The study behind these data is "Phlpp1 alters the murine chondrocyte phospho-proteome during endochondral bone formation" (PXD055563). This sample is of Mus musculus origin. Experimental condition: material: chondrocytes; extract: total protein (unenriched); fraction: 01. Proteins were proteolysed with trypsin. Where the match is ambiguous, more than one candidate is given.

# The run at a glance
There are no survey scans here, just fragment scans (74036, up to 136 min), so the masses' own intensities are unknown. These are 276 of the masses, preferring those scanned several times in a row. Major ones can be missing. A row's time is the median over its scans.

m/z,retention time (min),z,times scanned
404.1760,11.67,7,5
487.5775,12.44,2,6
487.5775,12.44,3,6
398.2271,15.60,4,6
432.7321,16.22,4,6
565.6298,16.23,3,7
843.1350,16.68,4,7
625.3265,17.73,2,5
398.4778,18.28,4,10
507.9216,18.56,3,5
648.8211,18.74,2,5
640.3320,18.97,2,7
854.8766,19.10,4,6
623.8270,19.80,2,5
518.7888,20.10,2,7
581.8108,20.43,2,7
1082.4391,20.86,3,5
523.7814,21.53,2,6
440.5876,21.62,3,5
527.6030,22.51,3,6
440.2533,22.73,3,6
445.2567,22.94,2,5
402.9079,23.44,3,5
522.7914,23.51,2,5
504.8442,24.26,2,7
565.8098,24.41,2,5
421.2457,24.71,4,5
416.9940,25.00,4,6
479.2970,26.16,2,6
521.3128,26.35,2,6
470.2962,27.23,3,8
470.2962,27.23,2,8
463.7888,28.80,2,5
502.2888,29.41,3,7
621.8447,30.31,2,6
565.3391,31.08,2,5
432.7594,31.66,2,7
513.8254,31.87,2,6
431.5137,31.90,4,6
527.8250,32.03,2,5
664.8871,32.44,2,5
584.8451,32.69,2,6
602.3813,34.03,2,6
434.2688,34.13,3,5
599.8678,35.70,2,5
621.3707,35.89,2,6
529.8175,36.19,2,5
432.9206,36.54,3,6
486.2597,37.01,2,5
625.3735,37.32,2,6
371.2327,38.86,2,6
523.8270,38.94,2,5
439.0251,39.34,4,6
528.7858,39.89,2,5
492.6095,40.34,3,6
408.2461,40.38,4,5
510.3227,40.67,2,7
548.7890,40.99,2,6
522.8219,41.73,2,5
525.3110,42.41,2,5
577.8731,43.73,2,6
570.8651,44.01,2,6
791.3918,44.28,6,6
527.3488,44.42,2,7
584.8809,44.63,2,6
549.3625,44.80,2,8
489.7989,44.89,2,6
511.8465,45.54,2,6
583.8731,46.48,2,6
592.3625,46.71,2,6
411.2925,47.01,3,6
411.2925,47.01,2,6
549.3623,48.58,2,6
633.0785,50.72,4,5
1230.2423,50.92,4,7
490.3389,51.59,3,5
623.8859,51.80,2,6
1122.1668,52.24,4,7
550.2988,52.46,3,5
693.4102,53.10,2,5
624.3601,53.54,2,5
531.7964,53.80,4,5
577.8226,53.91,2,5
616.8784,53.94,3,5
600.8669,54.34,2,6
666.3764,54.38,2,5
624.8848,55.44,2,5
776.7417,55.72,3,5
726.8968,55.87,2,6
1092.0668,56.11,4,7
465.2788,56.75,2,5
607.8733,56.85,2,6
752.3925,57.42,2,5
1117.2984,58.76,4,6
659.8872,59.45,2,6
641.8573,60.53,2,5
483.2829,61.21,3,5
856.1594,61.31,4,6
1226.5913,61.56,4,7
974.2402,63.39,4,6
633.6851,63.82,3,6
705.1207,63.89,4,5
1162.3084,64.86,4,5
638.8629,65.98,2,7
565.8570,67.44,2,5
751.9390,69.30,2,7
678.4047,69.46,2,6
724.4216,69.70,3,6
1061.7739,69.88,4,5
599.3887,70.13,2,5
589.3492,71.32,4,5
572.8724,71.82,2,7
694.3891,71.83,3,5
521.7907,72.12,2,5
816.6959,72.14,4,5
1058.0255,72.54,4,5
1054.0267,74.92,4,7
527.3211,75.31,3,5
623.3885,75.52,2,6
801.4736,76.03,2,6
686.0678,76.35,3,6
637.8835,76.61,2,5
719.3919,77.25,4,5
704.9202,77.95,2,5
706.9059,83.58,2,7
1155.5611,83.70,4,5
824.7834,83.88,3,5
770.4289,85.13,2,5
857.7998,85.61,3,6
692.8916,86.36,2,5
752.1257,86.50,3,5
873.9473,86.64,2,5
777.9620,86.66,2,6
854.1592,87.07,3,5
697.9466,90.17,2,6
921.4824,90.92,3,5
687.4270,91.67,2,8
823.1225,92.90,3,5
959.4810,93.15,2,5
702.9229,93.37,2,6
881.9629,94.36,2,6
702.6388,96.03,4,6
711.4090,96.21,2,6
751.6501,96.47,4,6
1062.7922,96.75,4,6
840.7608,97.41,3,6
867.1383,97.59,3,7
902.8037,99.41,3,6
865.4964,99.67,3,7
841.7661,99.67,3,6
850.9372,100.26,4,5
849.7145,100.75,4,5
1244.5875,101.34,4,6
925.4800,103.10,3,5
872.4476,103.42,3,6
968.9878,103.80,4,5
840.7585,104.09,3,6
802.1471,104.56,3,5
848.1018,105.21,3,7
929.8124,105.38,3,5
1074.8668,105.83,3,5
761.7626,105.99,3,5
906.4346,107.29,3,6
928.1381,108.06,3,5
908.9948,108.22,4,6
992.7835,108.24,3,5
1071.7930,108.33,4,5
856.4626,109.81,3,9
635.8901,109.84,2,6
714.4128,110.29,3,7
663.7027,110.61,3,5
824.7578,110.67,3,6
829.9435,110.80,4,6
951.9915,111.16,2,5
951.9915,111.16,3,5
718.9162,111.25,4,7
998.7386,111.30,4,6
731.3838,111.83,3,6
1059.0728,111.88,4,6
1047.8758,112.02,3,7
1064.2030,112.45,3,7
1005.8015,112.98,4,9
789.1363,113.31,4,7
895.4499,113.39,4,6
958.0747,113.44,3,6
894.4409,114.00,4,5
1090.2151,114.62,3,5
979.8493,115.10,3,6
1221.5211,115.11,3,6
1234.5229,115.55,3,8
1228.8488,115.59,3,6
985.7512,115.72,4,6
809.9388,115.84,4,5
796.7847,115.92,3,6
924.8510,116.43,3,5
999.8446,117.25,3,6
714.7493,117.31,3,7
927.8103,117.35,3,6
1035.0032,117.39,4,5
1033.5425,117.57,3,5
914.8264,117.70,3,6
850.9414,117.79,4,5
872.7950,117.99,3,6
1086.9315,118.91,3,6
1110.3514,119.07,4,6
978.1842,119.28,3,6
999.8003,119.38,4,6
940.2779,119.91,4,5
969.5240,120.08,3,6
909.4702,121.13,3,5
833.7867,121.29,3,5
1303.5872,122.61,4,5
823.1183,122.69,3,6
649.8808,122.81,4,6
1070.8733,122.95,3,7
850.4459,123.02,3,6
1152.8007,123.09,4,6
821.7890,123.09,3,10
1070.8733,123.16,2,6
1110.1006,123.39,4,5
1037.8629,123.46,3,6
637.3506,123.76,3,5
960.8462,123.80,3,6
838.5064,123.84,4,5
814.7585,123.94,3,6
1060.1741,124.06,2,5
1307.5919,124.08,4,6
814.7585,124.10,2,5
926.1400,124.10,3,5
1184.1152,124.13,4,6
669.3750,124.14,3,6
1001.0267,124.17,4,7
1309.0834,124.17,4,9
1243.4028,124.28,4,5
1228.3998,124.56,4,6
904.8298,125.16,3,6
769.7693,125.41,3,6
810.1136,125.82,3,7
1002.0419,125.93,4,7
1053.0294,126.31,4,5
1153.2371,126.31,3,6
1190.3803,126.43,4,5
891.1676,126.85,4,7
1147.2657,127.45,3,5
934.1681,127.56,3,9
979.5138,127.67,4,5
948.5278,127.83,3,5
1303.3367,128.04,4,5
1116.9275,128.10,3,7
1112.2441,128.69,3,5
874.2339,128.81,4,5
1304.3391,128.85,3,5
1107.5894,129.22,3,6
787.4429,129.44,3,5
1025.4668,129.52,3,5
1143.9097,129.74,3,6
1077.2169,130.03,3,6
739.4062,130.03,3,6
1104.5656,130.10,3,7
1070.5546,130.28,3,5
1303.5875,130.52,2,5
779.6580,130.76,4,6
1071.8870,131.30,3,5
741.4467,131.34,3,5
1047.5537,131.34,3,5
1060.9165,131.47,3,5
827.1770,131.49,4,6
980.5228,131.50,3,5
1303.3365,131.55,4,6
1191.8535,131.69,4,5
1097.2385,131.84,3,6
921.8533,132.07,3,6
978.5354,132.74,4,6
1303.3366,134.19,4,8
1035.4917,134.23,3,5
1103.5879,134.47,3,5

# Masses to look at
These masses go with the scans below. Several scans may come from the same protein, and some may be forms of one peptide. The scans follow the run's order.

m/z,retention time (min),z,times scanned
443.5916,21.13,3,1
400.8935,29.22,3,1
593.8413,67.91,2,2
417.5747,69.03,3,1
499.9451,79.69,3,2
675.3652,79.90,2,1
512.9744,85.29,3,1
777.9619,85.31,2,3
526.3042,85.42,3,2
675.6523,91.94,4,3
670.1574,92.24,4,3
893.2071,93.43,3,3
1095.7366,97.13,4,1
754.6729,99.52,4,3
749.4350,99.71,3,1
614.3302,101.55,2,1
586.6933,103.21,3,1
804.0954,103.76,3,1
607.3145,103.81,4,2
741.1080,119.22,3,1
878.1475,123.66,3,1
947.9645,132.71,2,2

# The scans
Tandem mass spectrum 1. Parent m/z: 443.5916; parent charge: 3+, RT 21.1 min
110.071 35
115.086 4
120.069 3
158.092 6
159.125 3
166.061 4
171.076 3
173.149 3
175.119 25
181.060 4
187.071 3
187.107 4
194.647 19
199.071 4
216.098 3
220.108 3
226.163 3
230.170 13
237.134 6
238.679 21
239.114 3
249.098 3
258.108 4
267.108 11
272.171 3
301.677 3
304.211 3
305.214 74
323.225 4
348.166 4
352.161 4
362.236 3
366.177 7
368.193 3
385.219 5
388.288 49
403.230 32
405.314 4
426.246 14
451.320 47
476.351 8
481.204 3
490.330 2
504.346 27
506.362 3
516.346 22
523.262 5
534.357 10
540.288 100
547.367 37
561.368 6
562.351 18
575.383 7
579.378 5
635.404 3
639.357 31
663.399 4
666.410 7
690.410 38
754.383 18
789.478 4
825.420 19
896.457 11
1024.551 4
Rank 1: K(tmtpro)AADVHEVR [high]
From: Pyruvate kinase PKM (Pkm, P52480)
Assignments: 110.071 H immonium, 158.092 y1-17, 175.119 y1, 187.071 int(AD), 237.134 int(VH), 239.114 int(HE-28), 249.098 int(HE-18), 258.108 int(AAD), 267.108 int(HE), 305.214 cleaved tag, 348.166 int(VHE-18), 352.161 int(DVH), 366.177 int(VHE), 385.219 y3-18, 403.230 y3, 405.314 a1, 476.351 a2, 481.204 int(DVHE), 504.346 b2, 523.262 y4-17, 540.288 y4, 575.383 b3, 639.357 y5, 690.410 b4, 754.383 y6, 789.478 b5, 825.420 y7, 896.457 y8

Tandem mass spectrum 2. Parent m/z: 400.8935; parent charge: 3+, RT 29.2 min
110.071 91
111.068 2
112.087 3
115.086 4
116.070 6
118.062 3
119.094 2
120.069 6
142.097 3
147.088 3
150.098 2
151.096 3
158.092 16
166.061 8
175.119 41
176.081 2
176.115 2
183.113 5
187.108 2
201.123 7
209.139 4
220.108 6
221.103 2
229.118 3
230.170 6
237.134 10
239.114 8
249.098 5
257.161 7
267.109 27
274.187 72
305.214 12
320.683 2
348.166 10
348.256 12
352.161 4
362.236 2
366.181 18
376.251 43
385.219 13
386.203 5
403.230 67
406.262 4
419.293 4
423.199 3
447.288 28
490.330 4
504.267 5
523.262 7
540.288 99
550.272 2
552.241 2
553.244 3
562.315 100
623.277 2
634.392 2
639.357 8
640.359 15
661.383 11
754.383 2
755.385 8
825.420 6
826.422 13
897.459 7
Relative to scan 1, the neutral mass is about 128.09 Da lighter. Shared peaks include scan 1's y1, y3, y4, y5, y6 and y7. Moved by the same mass: scan 1's b2 to 376.251 (b1 here), b3 to 447.288 (b2 here), b4 to 562.315 (b3 here), b5 to 661.383 (b4 here).
Rank 1: (tmtpro)-AADVHEVR [very high]
From: Pyruvate kinase PKM (Pkm, P52480)
Assignments: 110.071 H immonium, 112.087 R-17 immonium, 158.092 y1-17, 175.119 y1, 201.123 int(EV-28), 209.139 int(VH-28), 229.118 int(EV), 237.134 int(VH), 239.114 int(HE-28), 249.098 int(HE-18), 257.161 y2-17, 267.109 int(HE), 274.187 y2, 305.214 cleaved tag, 348.256 a1, 352.161 int(DVH), 376.251 b1, 385.219 y3-18, 386.203 y3-17, 403.230 y3, 419.293 a2, 423.199 int(ADVH), 447.288 b2, 523.262 y4-17, 540.288 y4, 562.315 b3, 639.357 y5, 661.383 b4, 754.383 y6, 825.420 y7

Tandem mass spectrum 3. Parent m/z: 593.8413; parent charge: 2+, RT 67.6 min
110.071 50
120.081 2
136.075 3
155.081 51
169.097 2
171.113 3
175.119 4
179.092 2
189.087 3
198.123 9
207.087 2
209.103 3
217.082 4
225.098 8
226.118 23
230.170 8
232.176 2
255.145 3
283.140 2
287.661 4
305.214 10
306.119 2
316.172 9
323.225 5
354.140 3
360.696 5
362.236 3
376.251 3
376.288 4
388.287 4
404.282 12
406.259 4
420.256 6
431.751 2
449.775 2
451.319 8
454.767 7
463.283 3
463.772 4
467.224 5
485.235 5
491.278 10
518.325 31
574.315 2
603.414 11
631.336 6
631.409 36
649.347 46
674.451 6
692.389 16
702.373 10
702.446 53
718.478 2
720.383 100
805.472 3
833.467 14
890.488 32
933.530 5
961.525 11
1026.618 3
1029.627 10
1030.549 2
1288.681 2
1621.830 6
Rank 1: (tmtpro)-VNLAHSEI [high]
From: Transmembrane protein 59 (Tmem59, Q9QY73)
Assignments: 110.071 H immonium, 305.214 cleaved tag, 354.140 int(HSE), 376.288 a1, 404.282 b1, 420.256 b5^2, 454.767 b6-18^2, 463.772 b6^2, 467.224 y4-18, 485.235 y4, 518.325 b2, 603.414 a3, 631.409 b3, 674.451 a4, 702.446 b4

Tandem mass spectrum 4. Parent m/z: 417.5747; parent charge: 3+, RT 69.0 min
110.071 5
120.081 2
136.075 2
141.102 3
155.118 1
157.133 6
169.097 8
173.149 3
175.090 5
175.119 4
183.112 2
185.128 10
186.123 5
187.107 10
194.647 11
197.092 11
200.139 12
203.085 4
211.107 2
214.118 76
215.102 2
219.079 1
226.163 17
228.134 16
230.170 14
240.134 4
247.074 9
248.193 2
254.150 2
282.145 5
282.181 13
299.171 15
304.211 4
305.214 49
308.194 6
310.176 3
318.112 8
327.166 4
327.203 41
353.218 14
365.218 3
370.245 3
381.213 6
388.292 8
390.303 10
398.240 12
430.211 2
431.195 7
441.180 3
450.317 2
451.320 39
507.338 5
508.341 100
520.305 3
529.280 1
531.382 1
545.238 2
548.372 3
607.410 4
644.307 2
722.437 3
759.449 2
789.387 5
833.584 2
Rank 1: VNLAMDVGK(tmtpro) [very high]
From: Pyruvate kinase PKM (Pkm, P52480)
Assignments: 157.133 int(LA-28), 175.090 int(AM-28), 185.128 int(LA), 186.123 a2, 187.107 int(DV-28), 197.092 b2-17, 200.139 int(NL-28), 203.085 int(AM), 214.118 b2, 215.102 int(DV), 219.079 int(MD-28), 226.163 y1^2, 228.134 int(NL), 247.074 int(MD), 299.171 int(NLA), 304.211 y3^2, 305.214 cleaved tag, 310.176 b3-17, 318.112 int(AMD), 327.203 b3, 370.245 a4, 381.213 b4-17, 398.240 b4, 430.211 int(NLAM), 431.195 int(LAMD), 451.320 y1, 508.341 y2, 529.280 b5, 607.410 y3, 644.307 b6, 722.437 y4

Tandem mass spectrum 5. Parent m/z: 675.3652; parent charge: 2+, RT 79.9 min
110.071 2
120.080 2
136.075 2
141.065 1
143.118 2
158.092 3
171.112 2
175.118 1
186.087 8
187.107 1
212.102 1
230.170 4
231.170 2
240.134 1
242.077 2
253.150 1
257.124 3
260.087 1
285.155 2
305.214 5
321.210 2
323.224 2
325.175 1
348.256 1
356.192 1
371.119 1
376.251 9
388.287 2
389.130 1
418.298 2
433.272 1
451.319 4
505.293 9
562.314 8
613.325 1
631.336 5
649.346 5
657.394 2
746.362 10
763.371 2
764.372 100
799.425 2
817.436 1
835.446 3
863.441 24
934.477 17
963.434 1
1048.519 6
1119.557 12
Rank 1: (tmtpro)-AEGSDVANAVL [very high]
From: Pyruvate kinase PKM (Pkm, P52480)
Assignments: 143.118 int(VA-28), 158.092 int(AN-28), 171.112 int(VA), 186.087 int(AN), 231.170 y2, 242.077 int(GSD-18), 257.124 int(ANA), 260.087 int(GSD), 285.155 int(VAN), 305.214 cleaved tag, 348.256 a1, 356.192 int(VANA), 376.251 b1, 389.130 int(EGSD), 505.293 b2, 562.314 b3, 631.336 b4-18, 649.346 b4, 746.362 b5-18, 764.372 b5, 835.446 a6, 863.441 b6, 934.477 b7, 1048.519 b8, 1119.557 b9

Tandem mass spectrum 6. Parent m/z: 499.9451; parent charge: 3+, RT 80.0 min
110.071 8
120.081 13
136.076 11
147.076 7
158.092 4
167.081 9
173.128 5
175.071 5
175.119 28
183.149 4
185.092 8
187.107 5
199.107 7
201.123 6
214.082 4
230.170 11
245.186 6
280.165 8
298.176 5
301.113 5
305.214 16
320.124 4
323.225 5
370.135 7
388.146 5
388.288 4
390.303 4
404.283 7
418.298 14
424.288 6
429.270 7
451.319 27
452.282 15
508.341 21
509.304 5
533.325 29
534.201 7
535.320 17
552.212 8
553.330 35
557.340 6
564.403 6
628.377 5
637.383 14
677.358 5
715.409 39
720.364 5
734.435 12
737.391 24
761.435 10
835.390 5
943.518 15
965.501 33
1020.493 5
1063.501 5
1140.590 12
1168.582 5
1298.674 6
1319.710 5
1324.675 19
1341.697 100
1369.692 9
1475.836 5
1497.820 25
Rank 1: (tmtpro)-LDIDSAPITAR with a sodium ion in place of a proton (+21.982 Da); the site is not settled [high]
From: Pyruvate kinase PKM (Pkm, P52480)
Assignments: 158.092 y1-17, 175.119 y1, 305.214 cleaved tag, 390.303 a1, 418.298 b1, 533.325 b2, 557.340 y5, 628.377 y6, 715.409 y7, 835.390 y8-17, 965.501 y9, 1063.501 y10-17, 1497.820 prec

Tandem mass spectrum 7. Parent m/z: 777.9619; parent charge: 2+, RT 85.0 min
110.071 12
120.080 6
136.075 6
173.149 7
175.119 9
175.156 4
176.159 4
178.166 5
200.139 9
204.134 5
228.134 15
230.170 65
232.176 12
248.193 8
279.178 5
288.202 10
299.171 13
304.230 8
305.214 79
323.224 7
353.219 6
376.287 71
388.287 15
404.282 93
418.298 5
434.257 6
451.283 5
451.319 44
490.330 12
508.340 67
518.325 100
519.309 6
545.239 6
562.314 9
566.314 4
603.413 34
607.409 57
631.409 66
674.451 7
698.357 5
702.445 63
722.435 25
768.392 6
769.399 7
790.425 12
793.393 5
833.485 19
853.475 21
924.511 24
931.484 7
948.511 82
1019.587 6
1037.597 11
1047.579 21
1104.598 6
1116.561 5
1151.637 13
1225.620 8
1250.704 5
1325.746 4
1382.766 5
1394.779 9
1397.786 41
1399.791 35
Against scan 4, the neutral mass is about 304.21 Da heavier. Shared peaks include scan 4's y1, y2, y3 and y4. Shifted by that mass: that scan's b2 to 518.325, b3 to 631.409, b4 to 702.445, b5 to 833.485, b6 to 948.511.
Rank 1: (tmtpro)-VNLAMDVGK(tmtpro) [very high]
From: Pyruvate kinase PKM (Pkm, P52480)
Assignments: 200.139 int(NL-28), 228.134 int(NL), 299.171 int(NLA), 305.214 cleaved tag, 376.287 a1, 404.282 b1, 451.319 y1, 490.330 a2, 508.340 y2, 518.325 b2, 603.413 a3, 607.409 y3, 631.409 b3, 674.451 a4, 702.445 b4, 722.435 y4, 833.485 b5, 853.475 y5, 924.511 y6, 931.484 b6-17, 948.511 b6, 1019.587 y7-18, 1037.597 y7, 1047.579 b7, 1104.598 b8, 1151.637 y8

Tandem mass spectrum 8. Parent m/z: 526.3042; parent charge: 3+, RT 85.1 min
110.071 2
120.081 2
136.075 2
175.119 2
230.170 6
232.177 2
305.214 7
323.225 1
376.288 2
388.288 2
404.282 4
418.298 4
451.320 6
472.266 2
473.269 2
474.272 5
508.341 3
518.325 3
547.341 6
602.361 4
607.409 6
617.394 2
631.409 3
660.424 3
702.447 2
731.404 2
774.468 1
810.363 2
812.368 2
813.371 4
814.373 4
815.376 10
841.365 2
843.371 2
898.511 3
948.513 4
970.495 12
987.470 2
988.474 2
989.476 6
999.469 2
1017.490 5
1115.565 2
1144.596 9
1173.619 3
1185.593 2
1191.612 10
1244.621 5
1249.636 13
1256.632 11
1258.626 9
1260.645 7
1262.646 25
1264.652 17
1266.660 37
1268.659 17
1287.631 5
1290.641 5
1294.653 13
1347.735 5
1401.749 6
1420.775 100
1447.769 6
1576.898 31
Rank 1: (tmtpro)-VNLAMDVGK(tmtpro) with a sodium ion in place of a proton (+21.982 Da); the site is not settled [low]
From: Pyruvate kinase PKM (Pkm, P52480), if the peptide is right
Assignments: 305.214 cleaved tag, 376.288 a1, 404.282 b1, 451.320 y1, 508.341 y2, 518.325 b2, 607.409 y3, 631.409 b3, 702.447 b4, 970.495 b6, 1173.619 y8, 1576.898 prec

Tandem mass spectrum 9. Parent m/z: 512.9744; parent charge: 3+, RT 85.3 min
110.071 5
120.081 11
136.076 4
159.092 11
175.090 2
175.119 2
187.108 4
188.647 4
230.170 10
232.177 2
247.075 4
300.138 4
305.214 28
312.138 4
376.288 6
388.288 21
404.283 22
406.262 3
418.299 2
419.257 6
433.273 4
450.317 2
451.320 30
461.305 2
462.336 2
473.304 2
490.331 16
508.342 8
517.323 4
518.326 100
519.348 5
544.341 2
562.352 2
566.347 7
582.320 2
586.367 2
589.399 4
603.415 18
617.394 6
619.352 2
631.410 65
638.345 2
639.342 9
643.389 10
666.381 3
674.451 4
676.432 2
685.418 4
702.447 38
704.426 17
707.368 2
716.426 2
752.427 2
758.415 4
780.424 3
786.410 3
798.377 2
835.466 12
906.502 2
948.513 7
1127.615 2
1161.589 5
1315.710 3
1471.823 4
Rank 1: unassigned

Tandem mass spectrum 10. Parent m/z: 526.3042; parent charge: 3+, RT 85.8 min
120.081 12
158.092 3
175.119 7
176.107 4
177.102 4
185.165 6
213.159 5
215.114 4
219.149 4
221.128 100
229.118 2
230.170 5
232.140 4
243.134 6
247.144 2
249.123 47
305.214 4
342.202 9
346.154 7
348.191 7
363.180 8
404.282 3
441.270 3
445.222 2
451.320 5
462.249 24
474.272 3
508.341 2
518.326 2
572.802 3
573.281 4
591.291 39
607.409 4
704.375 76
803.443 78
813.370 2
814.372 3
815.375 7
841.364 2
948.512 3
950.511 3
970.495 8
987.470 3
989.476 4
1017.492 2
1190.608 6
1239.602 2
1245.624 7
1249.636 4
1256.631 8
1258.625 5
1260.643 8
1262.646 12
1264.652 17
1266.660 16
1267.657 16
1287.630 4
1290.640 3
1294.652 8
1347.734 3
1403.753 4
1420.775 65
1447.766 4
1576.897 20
Rank 1: (tmtpro)-VNLAMDVGK(tmtpro) with a sodium ion in place of a proton (+21.982 Da); the site is not settled [low]
From: Pyruvate kinase PKM (Pkm, P52480), if the peptide is right
Assignments: 305.214 cleaved tag, 404.282 b1, 451.320 y1, 508.341 y2, 518.326 b2, 607.409 y3, 970.495 b6, 1576.897 prec

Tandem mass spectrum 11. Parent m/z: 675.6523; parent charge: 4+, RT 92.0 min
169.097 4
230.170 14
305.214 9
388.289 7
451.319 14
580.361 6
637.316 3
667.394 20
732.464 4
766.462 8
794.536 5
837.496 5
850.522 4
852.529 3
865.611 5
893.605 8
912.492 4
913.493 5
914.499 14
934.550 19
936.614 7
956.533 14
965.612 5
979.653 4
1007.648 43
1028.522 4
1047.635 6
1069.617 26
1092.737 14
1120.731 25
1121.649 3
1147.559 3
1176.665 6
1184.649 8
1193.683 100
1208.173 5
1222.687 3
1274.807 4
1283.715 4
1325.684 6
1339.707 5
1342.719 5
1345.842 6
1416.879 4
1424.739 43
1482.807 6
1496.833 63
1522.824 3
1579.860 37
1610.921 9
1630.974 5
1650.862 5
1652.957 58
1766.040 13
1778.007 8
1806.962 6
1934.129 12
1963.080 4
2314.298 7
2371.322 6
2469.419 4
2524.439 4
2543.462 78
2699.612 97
Rank 1: (tmtpro)-K(tmtpro)GVNLPGAAVDLPAVSEK(tmtpro) and a sodium ion in place of a proton (+21.982 Da), position not fixed by the fragments [high]
From: Pyruvate kinase PKM (Pkm, P52480)
Assignments: 305.214 cleaved tag, 451.319 y1, 580.361 y2, 667.394 y3, 766.462 y4, 794.536 b2, 837.496 y5, 865.611 a3, 893.605 b3, 934.550 y6, 979.653 a4, 1007.648 b4, 1047.635 y7, 1092.737 a5, 1120.731 b5, 1184.649 y8, 1274.807 b7, 1283.715 y9, 1345.842 b8, 1416.879 b9, 1482.807 y12, 1579.860 y13, 1652.957 b11, 1766.040 b12, 1934.129 b14, 1963.080 y17

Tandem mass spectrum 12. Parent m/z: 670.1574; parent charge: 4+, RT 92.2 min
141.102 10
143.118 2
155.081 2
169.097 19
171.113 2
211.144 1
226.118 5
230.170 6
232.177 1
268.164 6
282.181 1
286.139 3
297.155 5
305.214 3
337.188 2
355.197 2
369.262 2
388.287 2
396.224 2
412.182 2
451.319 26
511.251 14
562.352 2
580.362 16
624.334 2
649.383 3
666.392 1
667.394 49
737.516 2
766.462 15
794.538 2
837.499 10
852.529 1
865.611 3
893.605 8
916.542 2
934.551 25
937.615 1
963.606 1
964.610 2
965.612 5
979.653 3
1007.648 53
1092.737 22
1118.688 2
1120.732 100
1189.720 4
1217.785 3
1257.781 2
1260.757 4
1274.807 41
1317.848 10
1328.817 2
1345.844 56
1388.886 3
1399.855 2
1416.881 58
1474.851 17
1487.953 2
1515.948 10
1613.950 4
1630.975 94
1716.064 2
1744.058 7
Compared with scan 11, the neutral mass is about 21.98 Da lighter. Shared peaks include that scan's b8, b9, y1, y2, y3, y4, y5 and y6. Shifted by that mass: scan 11's b11 to 1630.975, b12 to 1744.058.
Rank 1: (tmtpro)-K(tmtpro)GVNLPGAAVDLPAVSEK(tmtpro) [very high]
From: Pyruvate kinase PKM (Pkm, P52480)
Assignments: 141.102 int(PA-28), 143.118 int(AV-28), 155.081 int(PG), 169.097 int(PA), 171.113 int(AV), 211.144 int(LP), 226.118 int(PGA), 268.164 int(LPG), 282.181 int(LPA), 286.139 int(AVD), 297.155 int(PGAA), 305.214 cleaved tag, 355.197 int(PAVS), 369.262 b1^2, 396.224 int(PGAAV), 451.319 y1, 511.251 int(PGAAVD), 562.352 y2-18, 580.362 y2, 649.383 y3-18, 667.394 y3, 737.516 b1, 766.462 y4, 794.538 b2, 837.499 y5, 865.611 a3, 893.605 b3, 916.542 y6-18, 934.551 y6, 979.653 a4, 1007.648 b4, 1092.737 a5, 1120.732 b5, 1217.785 b6, 1257.781 b7-17, 1274.807 b7, 1317.848 a8, 1328.817 b8-17, 1345.844 b8, 1388.886 a9, 1399.855 b9-17, 1416.881 b9, 1487.953 a10, 1515.948 b10, 1613.950 b11-17, 1630.975 b11, 1716.064 a12, 1744.058 b12

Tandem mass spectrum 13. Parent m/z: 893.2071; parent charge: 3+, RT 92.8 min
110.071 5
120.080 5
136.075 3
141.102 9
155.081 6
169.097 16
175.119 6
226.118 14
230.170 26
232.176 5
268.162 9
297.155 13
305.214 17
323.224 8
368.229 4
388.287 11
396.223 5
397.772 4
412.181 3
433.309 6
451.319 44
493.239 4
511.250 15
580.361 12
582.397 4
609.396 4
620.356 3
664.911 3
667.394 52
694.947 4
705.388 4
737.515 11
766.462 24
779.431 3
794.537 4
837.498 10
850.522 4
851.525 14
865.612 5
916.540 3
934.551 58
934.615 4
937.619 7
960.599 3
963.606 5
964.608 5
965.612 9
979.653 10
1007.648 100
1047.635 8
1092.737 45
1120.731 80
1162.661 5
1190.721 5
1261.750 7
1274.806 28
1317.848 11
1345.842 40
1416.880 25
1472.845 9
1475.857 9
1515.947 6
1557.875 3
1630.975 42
The same neutral mass as scan 12, in a different charge state. The peaks in common include scan 12's b10, b11, y1, y2, y3, y4, y5 and y6.
Rank 1: (tmtpro)-K(tmtpro)GVNLPGAAVDLPAVSEK(tmtpro) [very high]
From: Pyruvate kinase PKM (Pkm, P52480)
Assignments: 141.102 int(PA-28), 155.081 int(PG), 169.097 int(PA), 226.118 int(PGA), 297.155 int(PGAA), 305.214 cleaved tag, 396.223 int(PGAAV), 397.772 b2^2, 433.309 y1-18, 451.319 y1, 511.250 int(PGAAVD), 580.361 y2, 609.396 b6^2, 664.911 b8-17^2, 667.394 y3, 737.515 b1, 766.462 y4, 794.537 b2, 837.498 y5, 865.612 a3, 916.540 y6-18, 934.551 y6, 979.653 a4, 1007.648 b4, 1047.635 y7, 1092.737 a5, 1120.731 b5, 1162.661 y8, 1274.806 b7, 1317.848 a8, 1345.842 b8, 1416.880 b9, 1515.947 b10, 1557.875 y13, 1630.975 b11

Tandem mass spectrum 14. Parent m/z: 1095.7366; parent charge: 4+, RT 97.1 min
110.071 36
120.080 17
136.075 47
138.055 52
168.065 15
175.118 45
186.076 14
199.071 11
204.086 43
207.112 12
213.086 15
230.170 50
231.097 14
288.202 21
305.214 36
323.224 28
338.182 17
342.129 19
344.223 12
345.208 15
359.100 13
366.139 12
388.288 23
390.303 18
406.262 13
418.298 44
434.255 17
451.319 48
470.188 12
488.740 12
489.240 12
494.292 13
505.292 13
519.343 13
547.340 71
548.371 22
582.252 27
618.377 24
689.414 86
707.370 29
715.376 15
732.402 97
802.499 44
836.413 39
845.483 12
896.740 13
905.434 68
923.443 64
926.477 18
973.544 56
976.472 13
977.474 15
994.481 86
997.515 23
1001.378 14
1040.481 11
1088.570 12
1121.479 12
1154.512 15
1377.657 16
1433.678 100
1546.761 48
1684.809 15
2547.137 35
Rank 1: (tmtpro)-LEC(cam)ESAC(cam)TEAYSQPDEQYAC(cam)HLGC(cam)QDQLPFAELR [high]
From: Transmembrane protein 59 (Tmem59, Q9QY73)
Assignments: 110.071 H immonium, 120.080 F immonium, 136.075 Y immonium, 175.118 y1, 213.086 int(PD), 231.097 int(TE), 288.202 y2, 305.214 cleaved tag, 342.129 int(PDE), 390.303 a1, 418.298 b1, 470.188 int(QPDE), 519.343 a2, 547.340 b2, 707.370 b3, 715.376 y6-17, 732.402 y6, 836.413 b4, 845.483 y7, 905.434 b5-18, 923.443 b5, 973.544 y8, 976.472 b6-18, 977.474 b6-18 M+1, 994.481 b6, 1088.570 y9, 1154.512 b7, 1433.678 y12, 1546.761 y13, 2547.137 y21

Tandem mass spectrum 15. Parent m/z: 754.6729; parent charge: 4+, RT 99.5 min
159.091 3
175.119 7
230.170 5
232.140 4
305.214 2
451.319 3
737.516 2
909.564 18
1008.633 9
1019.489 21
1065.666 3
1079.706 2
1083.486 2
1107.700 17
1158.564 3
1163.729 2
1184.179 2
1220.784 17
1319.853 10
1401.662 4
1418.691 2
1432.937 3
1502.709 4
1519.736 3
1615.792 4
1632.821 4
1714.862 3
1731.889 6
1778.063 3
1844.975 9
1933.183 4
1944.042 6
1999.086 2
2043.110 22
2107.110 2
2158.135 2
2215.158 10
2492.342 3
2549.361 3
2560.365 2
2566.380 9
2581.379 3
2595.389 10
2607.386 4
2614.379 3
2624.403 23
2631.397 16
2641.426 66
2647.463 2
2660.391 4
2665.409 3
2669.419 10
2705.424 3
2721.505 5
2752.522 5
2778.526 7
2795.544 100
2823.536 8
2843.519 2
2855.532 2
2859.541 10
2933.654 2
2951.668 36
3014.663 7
Rank 1: (tmtpro)-K(tmtpro)GDVVIVLTGWRPGSGFTNTM(ox)R [high]
From: Pyruvate kinase PKM (Pkm, P52480)
Assignments: 159.091 W immonium, 175.119 y1, 305.214 cleaved tag, 737.516 b1, 909.564 b3, 1008.633 b4, 1019.489 y10-64, 1079.706 a5, 1083.486 y10, 1107.700 b5, 1220.784 b6, 1319.853 b7, 1418.691 y13-64, 1432.937 b8, 1519.736 y14-64, 1632.821 y15-64, 1731.889 y16-64, 1844.975 y17-64, 1933.183 b12, 1944.042 y18-64, 2043.110 y19-64, 2107.110 y19, 2158.135 y20-64, 2215.158 y21-64, 2823.536 b21-18

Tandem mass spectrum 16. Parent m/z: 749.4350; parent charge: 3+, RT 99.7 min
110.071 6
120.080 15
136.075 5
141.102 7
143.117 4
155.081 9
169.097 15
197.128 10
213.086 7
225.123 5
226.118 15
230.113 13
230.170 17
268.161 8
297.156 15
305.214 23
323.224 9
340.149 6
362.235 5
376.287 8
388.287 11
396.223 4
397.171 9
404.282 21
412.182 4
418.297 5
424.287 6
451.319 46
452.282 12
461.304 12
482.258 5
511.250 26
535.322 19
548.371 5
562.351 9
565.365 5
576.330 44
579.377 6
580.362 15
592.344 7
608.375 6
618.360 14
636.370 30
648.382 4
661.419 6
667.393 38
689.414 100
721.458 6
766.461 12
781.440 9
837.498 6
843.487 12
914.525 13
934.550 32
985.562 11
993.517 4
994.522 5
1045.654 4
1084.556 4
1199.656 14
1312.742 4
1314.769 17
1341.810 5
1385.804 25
Relative to scan 13, this peptide measures about 431.32 Da lighter. The peaks in common include scan 13's y1, y2, y3, y4, y5 and y6. Moved by the same mass: scan 13's b4 to 576.330 (b3 here), b5 to 689.414 (b4 here), b7 to 843.487 (b6 here), b8 to 914.525 (b7 here), b9 to 985.562 (b8 here).
Rank 1: (tmtpro)-GVN(deam)LPGAAVDLPAVSEK(tmtpro) [very high]
From: Pyruvate kinase PKM (Pkm, P52480)
Assignments: 141.102 int(PA-28), 155.081 int(PG), 169.097 int(PA), 226.118 int(PGA), 297.156 int(PGAA), 305.214 cleaved tag, 362.235 b1, 396.223 int(PGAAV), 451.319 y1, 461.304 b2, 511.250 int(PGAAVD), 562.351 y2-18, 576.330 b3, 580.362 y2, 661.419 a4, 667.393 y3, 689.414 b4, 766.461 y4, 837.498 y5, 843.487 b6, 914.525 b7, 934.550 y6, 985.562 b8, 1199.656 b10, 1312.742 b11, 1385.804 y11-18

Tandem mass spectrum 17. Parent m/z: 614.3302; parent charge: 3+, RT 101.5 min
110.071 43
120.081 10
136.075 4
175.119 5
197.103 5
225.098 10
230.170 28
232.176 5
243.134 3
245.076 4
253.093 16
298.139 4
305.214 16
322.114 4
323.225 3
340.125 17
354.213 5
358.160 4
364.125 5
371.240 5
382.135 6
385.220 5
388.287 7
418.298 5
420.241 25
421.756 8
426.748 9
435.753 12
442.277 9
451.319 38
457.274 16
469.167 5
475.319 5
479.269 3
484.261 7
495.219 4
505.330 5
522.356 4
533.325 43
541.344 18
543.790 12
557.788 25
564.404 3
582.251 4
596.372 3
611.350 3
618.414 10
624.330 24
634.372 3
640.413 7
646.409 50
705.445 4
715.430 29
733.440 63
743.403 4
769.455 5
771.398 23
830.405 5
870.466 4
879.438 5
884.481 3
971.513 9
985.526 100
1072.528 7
Rank 1: (tmtpro)-FGDFVSDEVVAPVR [very high]
From: B-TFIID TATA-box binding protein associated factor 1 (Btaf1, E9QAE3)
Assignments: 120.081 F immonium, 175.119 y1, 305.214 cleaved tag, 354.213 y3-17, 371.240 y3, 442.277 y4, 541.344 y5, 624.330 b3, 640.413 y6, 743.403 a4, 769.455 y7, 771.398 b4, 870.466 b5, 884.481 y8, 971.513 y9, 1072.528 b7

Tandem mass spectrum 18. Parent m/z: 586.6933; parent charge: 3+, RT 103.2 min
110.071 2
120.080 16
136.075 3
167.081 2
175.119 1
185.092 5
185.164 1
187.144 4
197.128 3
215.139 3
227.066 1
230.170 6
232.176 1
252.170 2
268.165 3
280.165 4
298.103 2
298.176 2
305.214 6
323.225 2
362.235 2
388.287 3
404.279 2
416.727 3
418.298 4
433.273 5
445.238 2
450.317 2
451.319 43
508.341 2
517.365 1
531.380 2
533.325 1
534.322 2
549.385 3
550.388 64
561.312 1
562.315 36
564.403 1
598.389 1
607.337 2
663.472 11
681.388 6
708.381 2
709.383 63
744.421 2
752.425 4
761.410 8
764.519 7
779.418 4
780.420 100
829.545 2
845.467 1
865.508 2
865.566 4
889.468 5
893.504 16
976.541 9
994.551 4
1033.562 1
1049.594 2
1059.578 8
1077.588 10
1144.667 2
Rank 1: (tmtpro)-GAEFALTTIVK(tmtpro) [very high]
From: B-TFIID TATA-box binding protein associated factor 1 (Btaf1, E9QAE3)
Assignments: 120.080 F immonium, 187.144 int(LT-28), 197.128 int(LT-18), 215.139 int(LT), 305.214 cleaved tag, 362.235 b1, 433.273 b2, 451.319 y1, 534.322 a3, 550.388 y2, 562.315 b3, 663.472 y3, 681.388 a4, 709.383 b4, 752.425 a5, 764.519 y4, 780.420 b5, 865.508 a6, 865.566 y5, 893.504 b6, 976.541 b7-18, 994.551 b7, 1077.588 b8-18

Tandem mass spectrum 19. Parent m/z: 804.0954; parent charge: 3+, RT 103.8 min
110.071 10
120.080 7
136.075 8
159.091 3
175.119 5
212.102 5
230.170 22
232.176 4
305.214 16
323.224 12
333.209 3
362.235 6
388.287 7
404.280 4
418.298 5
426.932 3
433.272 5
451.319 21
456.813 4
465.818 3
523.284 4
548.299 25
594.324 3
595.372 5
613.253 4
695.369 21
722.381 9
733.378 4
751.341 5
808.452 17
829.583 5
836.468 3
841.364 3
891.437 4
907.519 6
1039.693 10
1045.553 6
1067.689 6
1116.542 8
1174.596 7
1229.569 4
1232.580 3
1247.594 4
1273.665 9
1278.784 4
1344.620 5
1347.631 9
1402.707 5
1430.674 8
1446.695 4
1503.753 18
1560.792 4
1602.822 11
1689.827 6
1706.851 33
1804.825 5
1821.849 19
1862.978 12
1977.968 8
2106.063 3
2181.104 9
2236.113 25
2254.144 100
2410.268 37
Rank 1: no peptide assigned

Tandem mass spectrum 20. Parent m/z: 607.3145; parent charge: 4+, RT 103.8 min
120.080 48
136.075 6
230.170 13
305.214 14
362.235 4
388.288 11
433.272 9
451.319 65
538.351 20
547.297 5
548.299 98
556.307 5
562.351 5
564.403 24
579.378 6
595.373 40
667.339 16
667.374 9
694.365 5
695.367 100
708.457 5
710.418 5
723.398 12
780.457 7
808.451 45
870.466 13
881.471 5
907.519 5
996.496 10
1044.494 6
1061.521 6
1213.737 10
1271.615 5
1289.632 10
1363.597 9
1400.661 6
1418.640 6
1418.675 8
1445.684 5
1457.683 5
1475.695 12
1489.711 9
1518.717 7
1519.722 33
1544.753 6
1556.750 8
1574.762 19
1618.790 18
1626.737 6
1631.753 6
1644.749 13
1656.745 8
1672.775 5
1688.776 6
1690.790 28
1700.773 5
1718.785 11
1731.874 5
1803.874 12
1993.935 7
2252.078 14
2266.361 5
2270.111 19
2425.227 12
Rank 1: (tmtpro)-GADFLVTEVENGGSLGSK(tmtpro) plus a calcium ion in place of two protons (+37.947 Da), site not determined [high]
From: Pyruvate kinase PKM (Pkm, P52480)
Assignments: 120.080 F immonium, 305.214 cleaved tag, 362.235 b1, 433.272 b2, 451.319 y1, 538.351 y2, 548.299 b3, 595.373 y3, 667.374 a4, 695.367 b4, 708.457 y4, 780.457 a5, 808.451 b5, 907.519 b6, 1271.615 y10-18, 1289.632 y10, 1400.661 y11-18, 1418.675 y11, 1519.722 y12, 1618.790 y13, 1631.753 b13, 1690.790 a14, 1700.773 b14-18, 1718.785 b14, 1731.874 y14

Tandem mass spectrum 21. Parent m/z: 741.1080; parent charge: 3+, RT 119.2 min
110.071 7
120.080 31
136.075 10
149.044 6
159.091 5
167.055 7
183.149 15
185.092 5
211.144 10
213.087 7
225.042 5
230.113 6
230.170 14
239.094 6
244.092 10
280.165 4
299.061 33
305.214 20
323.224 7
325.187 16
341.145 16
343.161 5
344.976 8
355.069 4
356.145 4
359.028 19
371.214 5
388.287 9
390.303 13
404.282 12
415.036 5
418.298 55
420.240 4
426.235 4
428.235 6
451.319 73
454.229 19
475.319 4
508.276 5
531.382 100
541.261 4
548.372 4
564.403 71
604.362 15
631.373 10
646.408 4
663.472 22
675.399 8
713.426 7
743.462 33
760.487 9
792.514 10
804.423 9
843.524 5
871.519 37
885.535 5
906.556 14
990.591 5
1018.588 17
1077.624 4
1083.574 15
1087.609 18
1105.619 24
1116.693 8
Rank 1: (tmtpro)-ILPDQFSPLNEVLK(tmtpro) [very high]
From: DmX-like protein 1 (Dmxl1, Q6PNC0)
Assignments: 120.080 F immonium, 183.149 int(LP-28), 185.092 int(SP), 211.144 int(LP), 213.087 int(PD), 244.092 int(DQ), 305.214 cleaved tag, 325.187 int(PLN), 341.145 int(PDQ), 343.161 int(NEV), 390.303 a1, 418.298 b1, 451.319 y1, 454.229 int(LPDQ), 531.382 b2, 564.403 y2, 663.472 y3, 743.462 b4, 792.514 y4, 843.524 a5, 871.519 b5, 906.556 y5, 990.591 a6, 1018.588 b6, 1077.624 a7, 1087.609 b7-18, 1105.619 b7, 1116.693 y7

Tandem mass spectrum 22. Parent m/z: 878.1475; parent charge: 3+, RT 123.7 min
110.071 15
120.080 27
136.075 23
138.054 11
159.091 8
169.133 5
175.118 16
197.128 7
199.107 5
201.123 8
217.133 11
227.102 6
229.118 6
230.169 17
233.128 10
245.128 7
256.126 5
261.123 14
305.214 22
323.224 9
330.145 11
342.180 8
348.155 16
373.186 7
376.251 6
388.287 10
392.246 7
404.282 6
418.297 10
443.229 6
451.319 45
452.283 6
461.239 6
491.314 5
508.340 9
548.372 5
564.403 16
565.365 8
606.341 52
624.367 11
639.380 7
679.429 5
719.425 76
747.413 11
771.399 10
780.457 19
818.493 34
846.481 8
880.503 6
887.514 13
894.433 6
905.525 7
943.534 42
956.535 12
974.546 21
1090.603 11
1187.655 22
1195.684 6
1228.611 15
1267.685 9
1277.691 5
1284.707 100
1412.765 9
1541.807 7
Rank 1: (tmtpro)-SVDLVSSVEGAPPFPVSLSWVR [very high]
From: DmX-like protein 1 (Dmxl1, Q6PNC0)
Assignments: 120.080 F immonium, 159.091 W immonium, 169.133 int(PV-28), 175.118 y1, 197.128 int(PV), 201.123 int(SL), 217.133 int(PF-28), 229.118 int(DL), 245.128 int(PF), 305.214 cleaved tag, 342.180 int(PPF), 373.186 int(SWV), 392.246 b1, 491.314 b2, 606.341 b3, 719.425 b4, 747.413 y6, 818.493 b5, 846.481 y7, 887.514 b6-18, 905.525 b6, 943.534 y8, 974.546 b7-18, 1090.603 y9, 1187.655 y10, 1267.685 y11-17, 1277.691 b10, 1284.707 y11, 1412.765 y13, 1541.807 y14

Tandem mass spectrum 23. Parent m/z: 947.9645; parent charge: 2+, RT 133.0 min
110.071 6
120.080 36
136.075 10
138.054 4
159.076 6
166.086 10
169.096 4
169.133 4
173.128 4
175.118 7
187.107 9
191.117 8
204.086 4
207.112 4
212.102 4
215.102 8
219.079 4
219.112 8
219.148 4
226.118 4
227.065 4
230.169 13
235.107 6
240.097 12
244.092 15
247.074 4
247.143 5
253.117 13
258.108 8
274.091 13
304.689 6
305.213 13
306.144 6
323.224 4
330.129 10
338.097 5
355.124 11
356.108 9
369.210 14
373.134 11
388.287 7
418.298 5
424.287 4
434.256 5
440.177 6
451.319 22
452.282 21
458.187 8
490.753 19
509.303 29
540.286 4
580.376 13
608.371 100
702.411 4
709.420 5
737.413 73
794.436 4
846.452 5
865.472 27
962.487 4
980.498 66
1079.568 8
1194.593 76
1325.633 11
Rank 1: (tmtpro)-FGVEQDVDMVFASF [very high]
From: Pyruvate kinase PKM (Pkm, P52480)
Assignments: 120.080 F immonium, 159.076 int(AS), 166.086 y1, 187.107 int(DV-28), 191.117 int(FA-28), 215.102 int(DV), 219.079 int(DM-28), 219.112 int(FA), 219.148 int(VF-28), 235.107 y2-18, 240.097 int(EQ-18), 244.092 int(QD), 247.074 int(DM), 247.143 int(VF), 253.117 y2, 258.108 int(EQ), 305.213 cleaved tag, 306.144 y3-18, 330.129 int(DVD), 355.124 int(EQD-18), 373.134 int(EQD), 424.287 a1, 452.282 b1, 458.187 int(QDVD), 509.303 b2, 580.376 a3, 608.371 b3, 709.420 a4, 737.413 b4, 865.472 b5, 962.487 b6-18, 980.498 b6, 1079.568 b7, 1194.593 b8, 1325.633 b9

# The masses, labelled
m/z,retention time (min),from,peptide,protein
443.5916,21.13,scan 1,K(tmtpro)AADVHEVR,Pkm
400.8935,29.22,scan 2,(tmtpro)-AADVHEVR,Pkm
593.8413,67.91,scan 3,(tmtpro)-VNLAHSEI,Tmem59
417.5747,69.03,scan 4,VNLAMDVGK(tmtpro),Pkm
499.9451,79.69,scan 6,(tmtpro)-LDIDSAPITAR with a sodium ion in place of a proton (+21.982 Da); the site is not settled,Pkm
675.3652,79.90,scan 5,(tmtpro)-AEGSDVANAVL,Pkm
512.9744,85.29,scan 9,not assigned,-
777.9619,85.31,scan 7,(tmtpro)-VNLAMDVGK(tmtpro),Pkm
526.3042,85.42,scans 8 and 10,(tmtpro)-VNLAMDVGK(tmtpro) + a sodium ion in place of a proton (+21.982 Da) (site open) (only a guess),"Pkm, if the peptide is right"
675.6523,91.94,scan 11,(tmtpro)-K(tmtpro)GVNLPGAAVDLPAVSEK(tmtpro) + a sodium ion in place of a proton (+21.982 Da) (site open),Pkm
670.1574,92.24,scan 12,(tmtpro)-K(tmtpro)GVNLPGAAVDLPAVSEK(tmtpro),Pkm
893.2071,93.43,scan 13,(tmtpro)-K(tmtpro)GVNLPGAAVDLPAVSEK(tmtpro),Pkm
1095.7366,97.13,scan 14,(tmtpro)-LEC(cam)ESAC(cam)TEAYSQPDEQYAC(cam)HLGC(cam)QDQLPFAELR,Tmem59
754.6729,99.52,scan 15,(tmtpro)-K(tmtpro)GDVVIVLTGWRPGSGFTNTM(ox)R,Pkm
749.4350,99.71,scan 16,(tmtpro)-GVN(deam)LPGAAVDLPAVSEK(tmtpro),Pkm
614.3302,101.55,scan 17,(tmtpro)-FGDFVSDEVVAPVR,Btaf1
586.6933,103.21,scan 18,(tmtpro)-GAEFALTTIVK(tmtpro),Btaf1
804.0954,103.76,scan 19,not assigned,-
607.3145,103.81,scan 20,(tmtpro)-GADFLVTEVENGGSLGSK(tmtpro) + a calcium ion in place of two protons (+37.947 Da) (site open),Pkm
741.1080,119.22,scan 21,(tmtpro)-ILPDQFSPLNEVLK(tmtpro),Dmxl1
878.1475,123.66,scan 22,(tmtpro)-SVDLVSSVEGAPPFPVSLSWVR,Dmxl1
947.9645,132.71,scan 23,(tmtpro)-FGVEQDVDMVFASF,Pkm

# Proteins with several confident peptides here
- Scans 1, 2, 4, 5, 6, 7, 11, 12, 13, 15, 16, 20 and 23: 10 peptides of Pyruvate kinase PKM (Pkm, P52480). These scans cover residues 33-43, 189-224, 231-244, 247-255, 343-353, 490-498 and 505-526 of its 531 residues. Scans 8 and 10 may belong here too.
- Scans 3 and 14: 2 peptides of Transmembrane protein 59 (Tmem59, Q9QY73). These scans cover residues 94-127 and 316-323 of its 323 residues.
- Scans 17 and 18: 2 peptides of B-TFIID TATA-box binding protein associated factor 1 (Btaf1, E9QAE3). These scans cover residues 354-367 and 1025-1035 of its 1848 residues.
- Scans 21 and 22: 2 peptides of DmX-like protein 1 (Dmxl1, Q6PNC0). These scans cover residues 1199-1220 and 2993-3006 of its 3013 residues.